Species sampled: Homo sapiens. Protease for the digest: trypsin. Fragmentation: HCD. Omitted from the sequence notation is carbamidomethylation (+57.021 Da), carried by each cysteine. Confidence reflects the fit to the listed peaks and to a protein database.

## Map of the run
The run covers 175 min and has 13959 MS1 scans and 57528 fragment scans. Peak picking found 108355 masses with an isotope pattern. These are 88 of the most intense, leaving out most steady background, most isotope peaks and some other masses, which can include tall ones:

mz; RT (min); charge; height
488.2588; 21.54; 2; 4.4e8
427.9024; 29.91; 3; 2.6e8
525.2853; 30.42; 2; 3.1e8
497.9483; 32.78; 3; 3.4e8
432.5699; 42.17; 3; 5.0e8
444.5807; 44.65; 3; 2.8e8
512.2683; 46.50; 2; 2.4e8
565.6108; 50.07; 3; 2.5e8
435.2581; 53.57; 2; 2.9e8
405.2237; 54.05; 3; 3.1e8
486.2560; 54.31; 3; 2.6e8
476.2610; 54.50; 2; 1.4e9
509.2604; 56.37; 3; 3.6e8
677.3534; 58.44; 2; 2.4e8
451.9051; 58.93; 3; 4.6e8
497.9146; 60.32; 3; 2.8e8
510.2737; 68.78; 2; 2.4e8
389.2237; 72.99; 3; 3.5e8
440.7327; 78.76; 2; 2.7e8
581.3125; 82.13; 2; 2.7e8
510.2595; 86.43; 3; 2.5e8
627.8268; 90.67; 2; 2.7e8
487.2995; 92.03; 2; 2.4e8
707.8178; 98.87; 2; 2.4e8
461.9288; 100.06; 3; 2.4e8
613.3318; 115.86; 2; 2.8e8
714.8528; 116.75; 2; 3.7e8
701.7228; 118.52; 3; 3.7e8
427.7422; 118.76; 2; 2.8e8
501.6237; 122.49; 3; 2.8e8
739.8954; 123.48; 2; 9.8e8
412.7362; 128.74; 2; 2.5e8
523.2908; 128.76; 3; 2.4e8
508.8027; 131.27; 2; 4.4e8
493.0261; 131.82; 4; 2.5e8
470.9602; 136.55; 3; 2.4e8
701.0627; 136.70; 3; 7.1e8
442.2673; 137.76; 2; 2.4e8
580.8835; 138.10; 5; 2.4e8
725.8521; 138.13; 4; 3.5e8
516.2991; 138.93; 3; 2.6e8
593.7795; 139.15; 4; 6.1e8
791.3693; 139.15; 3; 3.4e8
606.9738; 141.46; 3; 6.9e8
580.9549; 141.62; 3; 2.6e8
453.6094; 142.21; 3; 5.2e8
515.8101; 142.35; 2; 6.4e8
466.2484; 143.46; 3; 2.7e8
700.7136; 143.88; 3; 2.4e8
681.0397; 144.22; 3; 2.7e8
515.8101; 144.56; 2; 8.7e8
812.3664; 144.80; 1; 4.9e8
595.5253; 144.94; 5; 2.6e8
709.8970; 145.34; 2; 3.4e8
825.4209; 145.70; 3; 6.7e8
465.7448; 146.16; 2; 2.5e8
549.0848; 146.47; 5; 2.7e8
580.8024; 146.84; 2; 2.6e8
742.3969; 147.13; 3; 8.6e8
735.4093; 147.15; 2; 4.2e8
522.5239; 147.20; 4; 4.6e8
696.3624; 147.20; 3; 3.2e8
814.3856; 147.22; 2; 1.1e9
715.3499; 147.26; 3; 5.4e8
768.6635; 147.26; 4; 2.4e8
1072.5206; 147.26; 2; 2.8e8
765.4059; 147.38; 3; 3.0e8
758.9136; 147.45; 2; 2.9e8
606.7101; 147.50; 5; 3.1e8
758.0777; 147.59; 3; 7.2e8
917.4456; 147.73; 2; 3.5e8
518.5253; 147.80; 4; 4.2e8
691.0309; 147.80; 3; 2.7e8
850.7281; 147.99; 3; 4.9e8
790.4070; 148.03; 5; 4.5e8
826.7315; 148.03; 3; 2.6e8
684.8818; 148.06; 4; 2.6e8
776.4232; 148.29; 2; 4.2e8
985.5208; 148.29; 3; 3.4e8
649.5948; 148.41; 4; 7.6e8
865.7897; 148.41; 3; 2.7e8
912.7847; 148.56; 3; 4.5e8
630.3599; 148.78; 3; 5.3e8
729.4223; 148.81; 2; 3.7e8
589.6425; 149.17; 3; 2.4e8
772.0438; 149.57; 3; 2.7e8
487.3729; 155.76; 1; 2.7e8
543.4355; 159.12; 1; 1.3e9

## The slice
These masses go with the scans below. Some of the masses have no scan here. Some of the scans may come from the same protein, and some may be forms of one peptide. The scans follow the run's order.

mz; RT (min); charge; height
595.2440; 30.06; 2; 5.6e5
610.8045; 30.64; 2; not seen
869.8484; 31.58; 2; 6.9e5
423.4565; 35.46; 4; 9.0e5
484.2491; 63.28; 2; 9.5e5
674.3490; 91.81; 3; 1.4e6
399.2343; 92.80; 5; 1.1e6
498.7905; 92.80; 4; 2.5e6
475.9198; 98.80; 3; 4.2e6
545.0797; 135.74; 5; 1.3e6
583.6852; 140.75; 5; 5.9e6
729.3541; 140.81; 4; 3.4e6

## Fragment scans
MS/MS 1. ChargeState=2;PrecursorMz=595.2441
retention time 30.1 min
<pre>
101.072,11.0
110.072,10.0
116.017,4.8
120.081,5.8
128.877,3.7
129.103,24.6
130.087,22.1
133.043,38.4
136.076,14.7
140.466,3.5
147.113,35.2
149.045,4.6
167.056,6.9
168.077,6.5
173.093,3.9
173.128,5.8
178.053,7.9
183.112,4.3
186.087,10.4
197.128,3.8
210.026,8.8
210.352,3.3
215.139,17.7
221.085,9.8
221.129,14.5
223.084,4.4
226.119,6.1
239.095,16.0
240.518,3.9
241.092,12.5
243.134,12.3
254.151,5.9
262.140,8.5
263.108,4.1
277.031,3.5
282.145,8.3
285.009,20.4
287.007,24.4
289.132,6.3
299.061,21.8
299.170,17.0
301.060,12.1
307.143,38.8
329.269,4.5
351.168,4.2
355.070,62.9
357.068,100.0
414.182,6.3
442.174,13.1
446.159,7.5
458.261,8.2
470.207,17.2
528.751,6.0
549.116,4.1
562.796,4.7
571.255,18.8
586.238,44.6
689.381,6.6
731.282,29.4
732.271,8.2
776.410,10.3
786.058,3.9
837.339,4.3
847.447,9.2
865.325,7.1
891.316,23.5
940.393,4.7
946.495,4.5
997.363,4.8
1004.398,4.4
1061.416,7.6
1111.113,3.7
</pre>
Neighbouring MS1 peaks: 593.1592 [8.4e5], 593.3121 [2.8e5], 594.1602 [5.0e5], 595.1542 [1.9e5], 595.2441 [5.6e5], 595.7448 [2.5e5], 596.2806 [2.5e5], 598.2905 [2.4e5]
Shortlist:
1. QGLCCTYCK - very strong
Source protein: Diacylglycerol kinase gamma (DGKG, P49619)
Assignments: 101.072 = a1, 129.103 = y1-H2O, 130.087 = y1-NH3, 133.043 = immonium C(cam), 136.076 = immonium Y, 147.113 = y1, 168.077 = b2-H2O, 186.087 = b2, 282.145 = b3-NH3, 289.132 = y2-H2O, 299.170 = b3, 307.143 = y2, 442.174 = b4-NH3, 446.159 = y6(2+), 470.207 = y3, 571.255 = y4, 586.238 = p-H2O(2+), 731.282 = y5, 865.325 = b7-H2O, 891.316 = y6, 1004.398 = y7, 1061.416 = y8

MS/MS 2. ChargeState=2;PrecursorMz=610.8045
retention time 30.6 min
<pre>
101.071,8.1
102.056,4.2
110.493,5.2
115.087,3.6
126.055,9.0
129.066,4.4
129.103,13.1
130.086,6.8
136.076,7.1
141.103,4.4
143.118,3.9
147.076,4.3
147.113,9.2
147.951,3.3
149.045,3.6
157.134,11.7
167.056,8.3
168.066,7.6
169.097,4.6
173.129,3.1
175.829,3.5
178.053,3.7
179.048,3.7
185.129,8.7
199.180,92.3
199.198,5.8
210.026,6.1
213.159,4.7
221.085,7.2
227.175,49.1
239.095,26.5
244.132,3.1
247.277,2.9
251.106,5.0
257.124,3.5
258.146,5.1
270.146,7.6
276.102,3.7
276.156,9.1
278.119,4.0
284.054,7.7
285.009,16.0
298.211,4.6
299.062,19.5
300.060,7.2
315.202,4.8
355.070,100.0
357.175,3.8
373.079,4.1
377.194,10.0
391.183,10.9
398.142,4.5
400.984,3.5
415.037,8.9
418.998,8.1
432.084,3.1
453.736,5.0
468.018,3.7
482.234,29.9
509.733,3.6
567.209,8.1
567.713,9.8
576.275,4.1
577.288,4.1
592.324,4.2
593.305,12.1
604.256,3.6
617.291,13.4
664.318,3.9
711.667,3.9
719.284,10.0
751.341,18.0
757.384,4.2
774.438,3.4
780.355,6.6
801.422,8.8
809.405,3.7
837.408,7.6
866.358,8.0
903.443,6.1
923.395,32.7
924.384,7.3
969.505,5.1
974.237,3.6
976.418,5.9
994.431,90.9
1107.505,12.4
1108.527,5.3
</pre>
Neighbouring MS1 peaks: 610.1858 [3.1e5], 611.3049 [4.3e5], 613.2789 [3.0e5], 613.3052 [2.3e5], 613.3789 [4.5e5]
Shortlist:
1. ILAGDSSSVDEK - very strong
Source protein: Protein unc-13 homolog C (UNC13C, Q8NB66)
Assignments: 102.056 = immonium E, 129.103 = y1-H2O, 130.086 = y1-NH3, 147.113 = y1, 199.180 = a2, 227.175 = b2, 258.146 = y2-H2O, 276.156 = y2, 298.211 = b3, 357.175 = internal LAGD, 391.183 = y3, 577.288 = y5, 664.318 = y6, 751.341 = y7, 866.358 = y8, 923.395 = y9, 976.418 = y10-H2O, 994.431 = y10, 1107.505 = y11

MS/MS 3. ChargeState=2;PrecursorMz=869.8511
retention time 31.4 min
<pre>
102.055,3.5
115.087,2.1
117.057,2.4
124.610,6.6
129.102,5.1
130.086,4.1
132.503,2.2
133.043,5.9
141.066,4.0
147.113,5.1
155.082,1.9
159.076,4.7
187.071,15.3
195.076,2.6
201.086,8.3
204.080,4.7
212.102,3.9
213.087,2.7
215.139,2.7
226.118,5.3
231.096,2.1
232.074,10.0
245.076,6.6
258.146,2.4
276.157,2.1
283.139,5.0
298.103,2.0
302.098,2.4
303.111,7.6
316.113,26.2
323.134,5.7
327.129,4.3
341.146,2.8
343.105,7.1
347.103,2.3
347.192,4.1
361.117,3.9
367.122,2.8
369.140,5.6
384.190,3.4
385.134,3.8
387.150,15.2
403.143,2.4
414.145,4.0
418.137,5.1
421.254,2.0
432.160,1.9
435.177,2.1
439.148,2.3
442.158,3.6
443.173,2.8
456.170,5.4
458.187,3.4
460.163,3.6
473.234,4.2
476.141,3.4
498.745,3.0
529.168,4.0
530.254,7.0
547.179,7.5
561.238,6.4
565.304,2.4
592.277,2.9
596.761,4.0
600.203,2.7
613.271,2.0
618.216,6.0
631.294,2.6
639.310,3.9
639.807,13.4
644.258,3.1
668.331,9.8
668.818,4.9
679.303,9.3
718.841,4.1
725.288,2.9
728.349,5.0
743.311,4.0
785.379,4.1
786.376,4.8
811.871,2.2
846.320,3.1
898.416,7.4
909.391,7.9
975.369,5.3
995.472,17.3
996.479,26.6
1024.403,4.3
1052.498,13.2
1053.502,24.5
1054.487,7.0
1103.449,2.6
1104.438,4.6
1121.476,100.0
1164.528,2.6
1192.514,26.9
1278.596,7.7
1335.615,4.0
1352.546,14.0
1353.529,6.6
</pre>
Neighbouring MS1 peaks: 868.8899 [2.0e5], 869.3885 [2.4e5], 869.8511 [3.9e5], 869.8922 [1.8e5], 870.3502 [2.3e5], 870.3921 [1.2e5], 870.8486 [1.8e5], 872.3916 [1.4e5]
Shortlist:
1. ADEACAPDTESNMAEK - very strong
Source protein: Diacylglycerol kinase gamma (DGKG, P49619)
Assignments: 102.055 = immonium E, 129.102 = y1-H2O, 130.086 = y1-NH3, 133.043 = immonium C(cam), 147.113 = y1, 159.076 = a2, 187.071 = b2, 201.086 = internal EA, 204.080 = internal AC-CO, 213.087 = internal PD, 231.096 = internal TE, 232.074 = internal AC, 245.076 = internal DE, 258.146 = y2-H2O, 276.157 = y2, 298.103 = b3-H2O, 303.111 = internal ACA, 316.113 = b3, 343.105 = internal EAC-H2O, 347.192 = y3, 361.117 = internal EAC, 369.140 = b4-H2O, 387.150 = b4, 476.141 = internal DEAC, 529.168 = b5-H2O, 547.179 = b5, 561.238 = y10(2+), 592.277 = y5, 596.761 = y11(2+), 600.203 = b6-H2O, 618.216 = b6, 679.303 = y6, 909.391 = y8, 1104.438 = y10-NH3, 1121.476 = y10, 1192.514 = y11, 1352.546 = y12

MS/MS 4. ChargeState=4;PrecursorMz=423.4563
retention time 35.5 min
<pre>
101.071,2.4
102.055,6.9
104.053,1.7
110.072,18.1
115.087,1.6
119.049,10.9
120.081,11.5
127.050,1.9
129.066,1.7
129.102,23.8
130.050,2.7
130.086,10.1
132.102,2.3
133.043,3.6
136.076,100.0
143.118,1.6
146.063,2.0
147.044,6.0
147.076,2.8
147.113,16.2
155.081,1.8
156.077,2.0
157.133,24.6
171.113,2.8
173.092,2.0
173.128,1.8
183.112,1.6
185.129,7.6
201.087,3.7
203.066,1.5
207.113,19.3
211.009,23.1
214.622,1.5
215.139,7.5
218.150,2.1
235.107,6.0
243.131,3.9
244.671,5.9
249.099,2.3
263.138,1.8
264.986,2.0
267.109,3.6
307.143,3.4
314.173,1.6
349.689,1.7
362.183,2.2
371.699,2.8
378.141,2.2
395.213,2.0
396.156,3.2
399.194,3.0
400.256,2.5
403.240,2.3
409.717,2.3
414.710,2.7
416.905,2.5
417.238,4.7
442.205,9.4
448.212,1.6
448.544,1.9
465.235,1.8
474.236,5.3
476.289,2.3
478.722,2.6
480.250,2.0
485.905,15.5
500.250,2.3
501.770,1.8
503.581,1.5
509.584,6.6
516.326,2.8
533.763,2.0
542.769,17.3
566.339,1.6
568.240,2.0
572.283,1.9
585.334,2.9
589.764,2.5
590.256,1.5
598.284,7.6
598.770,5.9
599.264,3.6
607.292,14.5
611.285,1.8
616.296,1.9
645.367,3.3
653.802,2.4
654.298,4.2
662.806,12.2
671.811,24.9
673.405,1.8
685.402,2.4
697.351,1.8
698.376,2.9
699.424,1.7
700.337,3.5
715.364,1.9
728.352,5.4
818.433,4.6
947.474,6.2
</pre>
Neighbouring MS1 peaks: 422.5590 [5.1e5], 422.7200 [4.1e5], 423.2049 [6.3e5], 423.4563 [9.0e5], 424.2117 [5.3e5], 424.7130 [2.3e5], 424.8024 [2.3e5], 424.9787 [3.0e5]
Shortlist:
1. YALEEHENQRLCK picked at isotope +1 - very strong
Source protein: Protein unc-13 homolog C (UNC13C, Q8NB66)
Assignments: 101.071 = immonium Q, 102.055 = immonium E, 110.072 = immonium H, 129.102 = y1-H2O, 130.086 = y1-NH3, 133.043 = immonium C(cam), 136.076 = immonium Y, 147.113 = y1, 157.133 = internal AL-CO, 185.129 = internal AL, 207.113 = a2, 215.139 = internal LE-CO, 235.107 = b2, 243.131 = internal LE, 249.099 = internal EH-H2O, 267.109 = internal EH, 307.143 = y2, 314.173 = internal ALE, 362.183 = y8(3+), 409.717 = y6(2+), 448.212 = y10(3+), 448.544 = y10(3+) isotope, 465.235 = y7-H2O(2+), 474.236 = y7(2+), 485.905 = y11(3+), 509.584 = y12(3+), 533.763 = y8-H2O(2+), 542.769 = y8(2+), 598.284 = y9-H2O(2+), 598.770 = y9-NH3(2+), 607.292 = y9(2+), 662.806 = y10-H2O(2+), 671.811 = y10(2+), 728.352 = y11(2+), 818.433 = y6, 947.474 = y7

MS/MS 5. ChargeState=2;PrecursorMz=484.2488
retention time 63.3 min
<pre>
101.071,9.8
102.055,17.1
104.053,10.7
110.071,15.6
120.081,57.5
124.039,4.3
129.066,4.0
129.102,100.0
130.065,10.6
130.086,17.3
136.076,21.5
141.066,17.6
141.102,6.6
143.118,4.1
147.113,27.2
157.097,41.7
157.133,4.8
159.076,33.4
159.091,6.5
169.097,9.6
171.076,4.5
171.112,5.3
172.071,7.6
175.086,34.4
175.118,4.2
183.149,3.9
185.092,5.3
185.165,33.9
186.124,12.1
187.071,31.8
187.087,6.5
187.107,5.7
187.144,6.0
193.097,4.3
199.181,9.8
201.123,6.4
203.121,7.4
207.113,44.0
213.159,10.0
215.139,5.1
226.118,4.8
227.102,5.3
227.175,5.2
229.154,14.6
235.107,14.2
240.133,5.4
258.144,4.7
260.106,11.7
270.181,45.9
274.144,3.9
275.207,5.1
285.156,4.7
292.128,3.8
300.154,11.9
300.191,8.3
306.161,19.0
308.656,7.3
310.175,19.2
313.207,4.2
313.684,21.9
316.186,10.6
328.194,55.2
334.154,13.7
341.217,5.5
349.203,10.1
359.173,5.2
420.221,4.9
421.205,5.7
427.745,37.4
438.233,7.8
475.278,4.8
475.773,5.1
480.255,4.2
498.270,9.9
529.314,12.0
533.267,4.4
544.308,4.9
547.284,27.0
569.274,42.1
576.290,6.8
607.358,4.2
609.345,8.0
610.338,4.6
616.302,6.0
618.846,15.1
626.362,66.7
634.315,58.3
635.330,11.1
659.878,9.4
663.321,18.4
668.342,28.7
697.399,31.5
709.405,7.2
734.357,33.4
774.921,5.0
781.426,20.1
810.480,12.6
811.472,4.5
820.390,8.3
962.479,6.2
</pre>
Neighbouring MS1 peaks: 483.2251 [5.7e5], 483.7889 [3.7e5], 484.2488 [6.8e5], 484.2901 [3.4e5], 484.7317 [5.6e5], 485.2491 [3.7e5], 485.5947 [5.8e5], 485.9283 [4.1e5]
Shortlist:
1. GELVMQYK - very strong
Source protein: Diacylglycerol kinase gamma (DGKG, P49619)
Assignments: 101.071 = immonium Q, 102.055 = immonium E, 104.053 = immonium M, 129.102 = y1-H2O, 130.086 = y1-NH3, 136.076 = immonium Y, 147.113 = y1, 159.076 = a2, 187.071 = b2, 300.154 = b3, 310.175 = y2, 420.221 = y3-H2O, 421.205 = y3-NH3, 438.233 = y3, 569.274 = y4, 668.342 = y5, 781.426 = y6

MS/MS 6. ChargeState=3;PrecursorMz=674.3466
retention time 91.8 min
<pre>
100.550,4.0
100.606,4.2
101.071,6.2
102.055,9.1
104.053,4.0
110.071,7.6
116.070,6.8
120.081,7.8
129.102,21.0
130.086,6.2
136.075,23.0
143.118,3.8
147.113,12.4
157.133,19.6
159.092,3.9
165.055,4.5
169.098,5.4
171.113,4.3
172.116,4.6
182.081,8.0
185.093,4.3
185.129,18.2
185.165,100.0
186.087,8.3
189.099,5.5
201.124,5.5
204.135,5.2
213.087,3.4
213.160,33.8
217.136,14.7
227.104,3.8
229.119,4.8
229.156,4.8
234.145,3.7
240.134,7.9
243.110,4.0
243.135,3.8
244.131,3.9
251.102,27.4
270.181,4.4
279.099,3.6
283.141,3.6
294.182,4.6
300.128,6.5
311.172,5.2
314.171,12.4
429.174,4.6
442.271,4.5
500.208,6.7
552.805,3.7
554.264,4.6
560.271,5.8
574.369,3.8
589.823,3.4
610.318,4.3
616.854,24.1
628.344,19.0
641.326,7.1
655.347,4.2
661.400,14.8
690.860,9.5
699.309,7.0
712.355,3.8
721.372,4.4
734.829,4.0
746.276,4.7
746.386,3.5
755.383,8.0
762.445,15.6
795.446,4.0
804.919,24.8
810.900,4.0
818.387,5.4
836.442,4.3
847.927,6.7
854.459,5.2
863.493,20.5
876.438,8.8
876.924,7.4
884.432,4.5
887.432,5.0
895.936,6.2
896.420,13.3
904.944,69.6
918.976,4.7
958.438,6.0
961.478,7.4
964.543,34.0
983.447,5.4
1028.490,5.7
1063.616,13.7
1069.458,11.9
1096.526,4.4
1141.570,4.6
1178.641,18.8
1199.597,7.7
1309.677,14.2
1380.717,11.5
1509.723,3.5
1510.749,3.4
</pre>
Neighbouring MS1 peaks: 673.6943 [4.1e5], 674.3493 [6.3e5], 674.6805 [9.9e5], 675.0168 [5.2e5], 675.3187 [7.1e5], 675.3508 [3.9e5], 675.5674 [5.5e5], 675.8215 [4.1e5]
Shortlist:
1. VLGGGQEAMDVTTTSTRIGK - very strong
Source protein: Eukaryotic translation initiation factor 3 subunit I (EIF3I, Q13347)
Assignments: 101.071 = immonium Q, 102.055 = immonium E, 104.053 = immonium M, 129.102 = y1-H2O, 130.086 = y1-NH3, 143.118 = internal LG-CO, 147.113 = y1, 171.113 = internal LG, 185.165 = a2, 186.087 = internal GQ, 201.124 = internal VT, 204.135 = y2, 213.160 = b2, 243.110 = internal GGQ, 270.181 = b3, 300.128 = internal GGGQ, 574.369 = y5, 589.823 = y11(2+), 641.326 = b7, 655.347 = y12(2+), 661.400 = y6, 690.860 = y13(2+), 712.355 = b8, 746.386 = y14-H2O(2+), 755.383 = y14(2+), 762.445 = y7, 810.900 = y15-NH3(2+), 847.927 = y16(2+), 863.493 = y8, 876.438 = y17(2+), 895.936 = y18-H2O(2+), 904.944 = y18(2+), 958.438 = b10, 961.478 = y19(2+), 964.543 = y9, 1063.616 = y10, 1178.641 = y11, 1309.677 = y12, 1380.717 = y13

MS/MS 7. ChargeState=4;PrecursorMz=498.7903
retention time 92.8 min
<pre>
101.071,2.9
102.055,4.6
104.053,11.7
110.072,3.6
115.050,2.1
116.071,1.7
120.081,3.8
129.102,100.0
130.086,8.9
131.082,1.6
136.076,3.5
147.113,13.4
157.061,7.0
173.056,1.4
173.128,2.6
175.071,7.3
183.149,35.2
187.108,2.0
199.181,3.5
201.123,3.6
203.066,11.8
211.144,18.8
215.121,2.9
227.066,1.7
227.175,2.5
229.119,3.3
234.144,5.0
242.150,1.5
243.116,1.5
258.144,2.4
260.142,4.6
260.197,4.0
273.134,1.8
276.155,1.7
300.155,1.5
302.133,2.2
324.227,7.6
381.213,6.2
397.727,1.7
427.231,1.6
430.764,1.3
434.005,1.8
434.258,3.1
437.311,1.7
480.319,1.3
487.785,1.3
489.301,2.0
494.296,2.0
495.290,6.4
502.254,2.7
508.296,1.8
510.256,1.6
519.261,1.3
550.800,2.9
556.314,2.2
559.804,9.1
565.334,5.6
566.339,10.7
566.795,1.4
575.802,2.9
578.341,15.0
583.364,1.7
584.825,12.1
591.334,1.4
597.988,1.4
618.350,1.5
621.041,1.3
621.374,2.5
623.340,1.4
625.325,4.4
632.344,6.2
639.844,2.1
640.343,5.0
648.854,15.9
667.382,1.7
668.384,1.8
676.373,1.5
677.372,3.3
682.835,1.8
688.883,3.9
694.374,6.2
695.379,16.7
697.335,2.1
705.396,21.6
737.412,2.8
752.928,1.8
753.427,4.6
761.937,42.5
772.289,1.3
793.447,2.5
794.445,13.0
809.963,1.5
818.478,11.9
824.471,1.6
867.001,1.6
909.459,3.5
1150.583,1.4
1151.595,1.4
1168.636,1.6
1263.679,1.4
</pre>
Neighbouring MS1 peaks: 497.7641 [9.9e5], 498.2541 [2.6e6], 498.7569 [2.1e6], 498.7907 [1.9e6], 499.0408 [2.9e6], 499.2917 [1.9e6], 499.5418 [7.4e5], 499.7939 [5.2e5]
Shortlist:
1. MKPILLQGHERSITQIK - very strong
Source protein: Eukaryotic translation initiation factor 3 subunit I (EIF3I, Q13347)
Assignments: 101.071 = immonium Q, 102.055 = immonium E, 104.053 = immonium M, 110.072 = immonium H, 129.102 = y1-H2O, 130.086 = y1-NH3, 147.113 = y1, 243.116 = b2-NH3, 260.142 = b2, 260.197 = y2, 324.227 = internal PIL, 434.005 = y15(4+), 434.258 = y15(4+) isotope, 437.311 = internal PILL, 487.785 = y8(2+), 489.301 = y4, 508.296 = y13(3+), 556.314 = y9(2+), 566.339 = b5-NH3, 578.341 = y15(3+), 583.364 = b5, 584.825 = y10(2+), 621.041 = y16(3+), 621.374 = y16(3+) isotope, 639.844 = y11-H2O(2+), 640.343 = y11-NH3(2+), 648.854 = y11(2+), 705.396 = y12(2+), 752.928 = y13-H2O(2+), 753.427 = y13-NH3(2+), 761.937 = y13(2+), 809.963 = y14-NH3(2+), 818.478 = y14(2+), 867.001 = y15(2+), 1168.636 = y10

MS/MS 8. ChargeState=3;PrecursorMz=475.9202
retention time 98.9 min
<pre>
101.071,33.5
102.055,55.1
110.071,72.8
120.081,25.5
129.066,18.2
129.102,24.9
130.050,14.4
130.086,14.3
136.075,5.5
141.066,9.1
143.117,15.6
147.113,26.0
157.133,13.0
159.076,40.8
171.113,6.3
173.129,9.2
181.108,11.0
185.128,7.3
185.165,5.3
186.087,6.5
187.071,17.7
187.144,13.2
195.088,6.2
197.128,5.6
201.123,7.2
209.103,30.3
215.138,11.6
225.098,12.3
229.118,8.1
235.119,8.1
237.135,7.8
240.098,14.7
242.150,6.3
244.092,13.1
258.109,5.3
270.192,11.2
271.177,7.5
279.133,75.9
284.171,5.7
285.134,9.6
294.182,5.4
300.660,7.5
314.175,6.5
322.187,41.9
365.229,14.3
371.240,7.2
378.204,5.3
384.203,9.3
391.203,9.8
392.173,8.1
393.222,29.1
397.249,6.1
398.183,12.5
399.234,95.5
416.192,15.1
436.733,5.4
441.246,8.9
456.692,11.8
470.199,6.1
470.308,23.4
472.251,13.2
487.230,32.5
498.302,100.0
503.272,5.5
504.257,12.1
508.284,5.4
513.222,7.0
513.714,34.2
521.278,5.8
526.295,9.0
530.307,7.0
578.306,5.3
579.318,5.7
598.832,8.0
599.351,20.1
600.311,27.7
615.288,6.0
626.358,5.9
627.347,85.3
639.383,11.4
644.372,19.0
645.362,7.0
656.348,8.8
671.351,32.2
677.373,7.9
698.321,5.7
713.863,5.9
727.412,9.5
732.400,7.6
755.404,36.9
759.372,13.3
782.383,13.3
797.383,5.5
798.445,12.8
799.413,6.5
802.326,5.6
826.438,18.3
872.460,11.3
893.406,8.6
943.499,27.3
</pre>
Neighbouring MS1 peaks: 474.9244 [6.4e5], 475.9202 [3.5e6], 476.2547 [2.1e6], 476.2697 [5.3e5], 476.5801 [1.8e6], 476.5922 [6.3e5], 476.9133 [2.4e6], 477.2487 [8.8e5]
Shortlist:
1. RIEVEQALAHPY - very strong
Source protein: Mitogen-activated protein kinase 1 (MAPK1, P28482)
Assignments: 101.071 = immonium Q, 102.055 = immonium E, 110.071 = immonium H, 136.075 = immonium Y, 270.192 = b2, 279.133 = y2, 300.660 = y5(2+), 314.175 = b5(2+), 322.187 = internal LAH, 371.240 = a3, 378.204 = b6(2+), 393.222 = internal ALAH, 398.183 = y3-H2O, 399.234 = b3, 416.192 = y3, 470.308 = a4, 487.230 = y4, 498.302 = b4, 599.351 = a5, 600.311 = y5, 627.347 = b5, 671.351 = y6, 727.412 = a6, 755.404 = b6, 782.383 = y7-NH3, 798.445 = a7, 799.413 = y7, 826.438 = b7

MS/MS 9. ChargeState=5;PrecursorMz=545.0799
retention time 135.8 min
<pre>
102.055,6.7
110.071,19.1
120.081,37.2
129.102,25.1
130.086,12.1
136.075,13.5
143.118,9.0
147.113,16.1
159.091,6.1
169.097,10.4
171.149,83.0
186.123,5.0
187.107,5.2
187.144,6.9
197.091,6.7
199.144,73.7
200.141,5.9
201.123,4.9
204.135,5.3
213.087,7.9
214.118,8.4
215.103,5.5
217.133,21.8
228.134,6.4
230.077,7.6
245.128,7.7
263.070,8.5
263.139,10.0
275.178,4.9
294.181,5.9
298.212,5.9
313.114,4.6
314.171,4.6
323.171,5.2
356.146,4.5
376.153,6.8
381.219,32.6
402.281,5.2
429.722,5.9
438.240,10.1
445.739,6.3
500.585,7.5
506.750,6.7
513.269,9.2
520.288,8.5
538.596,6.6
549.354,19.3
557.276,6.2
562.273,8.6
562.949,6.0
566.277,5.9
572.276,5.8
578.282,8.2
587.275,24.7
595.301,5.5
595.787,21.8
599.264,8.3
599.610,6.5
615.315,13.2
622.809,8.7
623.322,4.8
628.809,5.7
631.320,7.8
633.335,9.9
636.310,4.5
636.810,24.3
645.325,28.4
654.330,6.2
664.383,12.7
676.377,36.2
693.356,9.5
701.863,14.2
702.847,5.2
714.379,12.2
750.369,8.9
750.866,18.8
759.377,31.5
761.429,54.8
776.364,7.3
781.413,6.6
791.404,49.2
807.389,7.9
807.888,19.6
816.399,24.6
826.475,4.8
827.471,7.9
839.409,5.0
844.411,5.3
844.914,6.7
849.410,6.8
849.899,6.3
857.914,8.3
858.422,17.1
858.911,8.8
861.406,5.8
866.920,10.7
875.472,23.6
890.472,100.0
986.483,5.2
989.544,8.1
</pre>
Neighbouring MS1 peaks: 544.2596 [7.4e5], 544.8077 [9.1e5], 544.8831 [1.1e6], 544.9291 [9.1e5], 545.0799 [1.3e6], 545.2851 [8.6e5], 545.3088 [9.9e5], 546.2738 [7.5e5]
Shortlist: unassigned

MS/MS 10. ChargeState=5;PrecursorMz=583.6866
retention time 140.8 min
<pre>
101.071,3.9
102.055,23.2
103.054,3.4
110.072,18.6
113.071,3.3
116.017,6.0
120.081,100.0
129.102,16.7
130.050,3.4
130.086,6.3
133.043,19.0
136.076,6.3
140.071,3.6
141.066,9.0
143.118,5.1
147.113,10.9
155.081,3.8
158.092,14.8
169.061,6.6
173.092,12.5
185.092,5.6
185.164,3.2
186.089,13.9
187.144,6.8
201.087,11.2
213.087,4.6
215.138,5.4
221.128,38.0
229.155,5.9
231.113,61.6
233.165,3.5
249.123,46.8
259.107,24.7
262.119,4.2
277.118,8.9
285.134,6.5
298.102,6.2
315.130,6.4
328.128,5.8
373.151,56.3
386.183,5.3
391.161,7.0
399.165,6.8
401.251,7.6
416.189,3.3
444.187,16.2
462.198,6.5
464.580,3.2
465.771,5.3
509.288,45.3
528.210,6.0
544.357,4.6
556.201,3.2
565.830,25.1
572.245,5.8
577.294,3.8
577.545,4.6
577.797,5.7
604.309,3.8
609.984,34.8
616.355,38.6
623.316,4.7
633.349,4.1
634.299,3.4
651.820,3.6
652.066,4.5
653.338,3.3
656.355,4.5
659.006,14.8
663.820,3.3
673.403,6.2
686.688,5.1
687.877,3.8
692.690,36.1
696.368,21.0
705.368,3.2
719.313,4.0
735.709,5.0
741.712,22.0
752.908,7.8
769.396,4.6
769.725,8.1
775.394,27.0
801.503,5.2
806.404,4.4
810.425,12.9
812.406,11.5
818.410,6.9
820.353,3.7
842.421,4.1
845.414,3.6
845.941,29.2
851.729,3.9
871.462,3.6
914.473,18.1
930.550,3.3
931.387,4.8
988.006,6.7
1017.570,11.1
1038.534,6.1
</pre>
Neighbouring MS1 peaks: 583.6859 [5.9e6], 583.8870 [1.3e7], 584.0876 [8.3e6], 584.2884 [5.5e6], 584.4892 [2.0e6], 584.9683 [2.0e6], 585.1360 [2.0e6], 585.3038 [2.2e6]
Shortlist:
1. EFNAETFTFHADICTLSEKERQIK - very strong
Source protein: Albumin (ALB, P02768)
Assignments: 101.071 = immonium Q, 102.055 = a1, 110.072 = immonium H, 120.081 = immonium F, 129.102 = y1-H2O, 130.086 = y1-NH3, 133.043 = immonium C(cam), 147.113 = y1, 158.092 = internal NA-CO, 173.092 = internal AE-CO, 186.089 = internal NA, 187.144 = internal TL-CO, 201.087 = internal AE, 215.138 = internal TL, 249.123 = a2, 259.107 = b2-H2O, 262.119 = internal FN, 277.118 = b2, 285.134 = internal FH, 315.130 = internal NAE, 373.151 = b3-H2O, 386.183 = internal TFH, 391.161 = b3, 401.251 = y6(2+), 444.187 = b4-H2O, 462.198 = b4, 464.580 = y11(3+), 465.771 = y7(2+), 509.288 = y8(2+), 544.357 = y4, 565.830 = y9(2+), 609.984 = y15(3+), 616.355 = y10(2+), 659.006 = y16(3+), 673.403 = y5, 692.690 = y17(3+), 696.368 = y11(2+), 741.712 = y18(3+), 752.908 = y12(2+), 775.394 = y19(3+), 810.425 = y13(2+), 818.410 = y20(3+), 845.941 = y14(2+), 914.473 = y15(2+), 988.006 = y16(2+), 1017.570 = y8, 1038.534 = y17(2+)

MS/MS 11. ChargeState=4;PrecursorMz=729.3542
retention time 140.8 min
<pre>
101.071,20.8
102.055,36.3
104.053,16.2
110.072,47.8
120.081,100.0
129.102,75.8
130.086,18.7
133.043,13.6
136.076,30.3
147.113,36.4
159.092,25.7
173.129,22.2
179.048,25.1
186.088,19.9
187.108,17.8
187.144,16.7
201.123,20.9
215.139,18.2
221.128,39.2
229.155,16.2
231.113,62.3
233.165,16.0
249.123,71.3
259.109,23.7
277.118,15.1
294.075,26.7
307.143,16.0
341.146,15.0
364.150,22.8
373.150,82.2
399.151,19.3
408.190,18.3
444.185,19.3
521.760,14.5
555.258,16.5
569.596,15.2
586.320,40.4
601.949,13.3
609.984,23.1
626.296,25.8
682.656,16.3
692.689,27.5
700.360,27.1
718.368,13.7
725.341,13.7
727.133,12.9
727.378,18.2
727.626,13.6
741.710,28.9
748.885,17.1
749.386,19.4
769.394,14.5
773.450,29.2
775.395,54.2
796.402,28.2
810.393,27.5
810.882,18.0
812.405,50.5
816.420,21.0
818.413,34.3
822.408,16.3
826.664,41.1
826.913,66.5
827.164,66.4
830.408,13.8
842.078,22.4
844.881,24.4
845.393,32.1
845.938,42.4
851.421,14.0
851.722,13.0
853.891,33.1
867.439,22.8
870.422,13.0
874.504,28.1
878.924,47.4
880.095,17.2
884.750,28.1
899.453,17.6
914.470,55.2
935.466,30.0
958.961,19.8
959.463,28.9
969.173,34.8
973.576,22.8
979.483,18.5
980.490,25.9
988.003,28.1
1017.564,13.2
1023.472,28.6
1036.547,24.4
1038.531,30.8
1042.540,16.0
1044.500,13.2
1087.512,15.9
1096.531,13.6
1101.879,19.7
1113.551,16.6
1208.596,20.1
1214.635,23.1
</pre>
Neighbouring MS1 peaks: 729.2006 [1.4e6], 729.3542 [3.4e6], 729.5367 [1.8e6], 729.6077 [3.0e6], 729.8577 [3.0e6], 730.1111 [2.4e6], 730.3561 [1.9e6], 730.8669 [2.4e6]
The same neutral mass as scan 10, in a different charge state and at about the same time. Shared peaks include that scan's y15(2+), y15(3+), y16(2+), y17(2+), y17(3+), y18(3+), y19(3+) and y20(3+).
Shortlist:
1. EFNAETFTFHADICTLSEKERQIK - strong
Source protein: Albumin (ALB, P02768)
Assignments: 101.071 = immonium Q, 102.055 = a1, 110.072 = immonium H, 120.081 = immonium F, 129.102 = y1-H2O, 130.086 = y1-NH3, 133.043 = immonium C(cam), 147.113 = y1, 249.123 = a2, 259.109 = b2-H2O, 277.118 = b2, 373.150 = b3-H2O, 444.185 = b4-H2O, 609.984 = y15(3+), 692.689 = y17(3+), 741.710 = y18(3+), 775.395 = y19(3+), 818.413 = y20(3+), 842.078 = y21(3+), 845.938 = y14(2+), 880.095 = y22(3+), 914.470 = y15(2+), 979.483 = y16-NH3(2+), 988.003 = y16(2+), 1017.564 = y8, 1038.531 = y17(2+)

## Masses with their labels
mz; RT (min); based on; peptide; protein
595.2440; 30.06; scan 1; QGLCCTYCK; DGKG
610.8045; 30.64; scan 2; ILAGDSSSVDEK; UNC13C
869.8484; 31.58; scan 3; ADEACAPDTESNMAEK; DGKG
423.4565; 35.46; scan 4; YALEEHENQRLCK picked at isotope +1; UNC13C
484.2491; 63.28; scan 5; GELVMQYK; DGKG
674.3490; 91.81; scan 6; VLGGGQEAMDVTTTSTRIGK; EIF3I
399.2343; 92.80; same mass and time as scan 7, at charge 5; MKPILLQGHERSITQIK; EIF3I
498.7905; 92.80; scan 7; MKPILLQGHERSITQIK; EIF3I
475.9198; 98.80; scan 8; RIEVEQALAHPY; MAPK1
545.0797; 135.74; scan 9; unknown; -
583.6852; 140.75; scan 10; EFNAETFTFHADICTLSEKERQIK; ALB
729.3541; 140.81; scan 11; EFNAETFTFHADICTLSEKERQIK; ALB

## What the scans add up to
- Scans 1, 3 and 5: 3 peptides of Diacylglycerol kinase gamma (DGKG, P49619). These scans cover residues 116-131, 298-306 and 418-425 of its 791 residues.
- Scans 2 and 4: 2 peptides of Protein unc-13 homolog C (UNC13C, Q8NB66). These scans cover residues 991-1002 and 1641-1653 of its 2214 residues.
- Scans 6 and 7: 2 peptides of Eukaryotic translation initiation factor 3 subunit I (EIF3I, Q13347). These scans cover residues 1-17 and 245-264 of its 325 residues.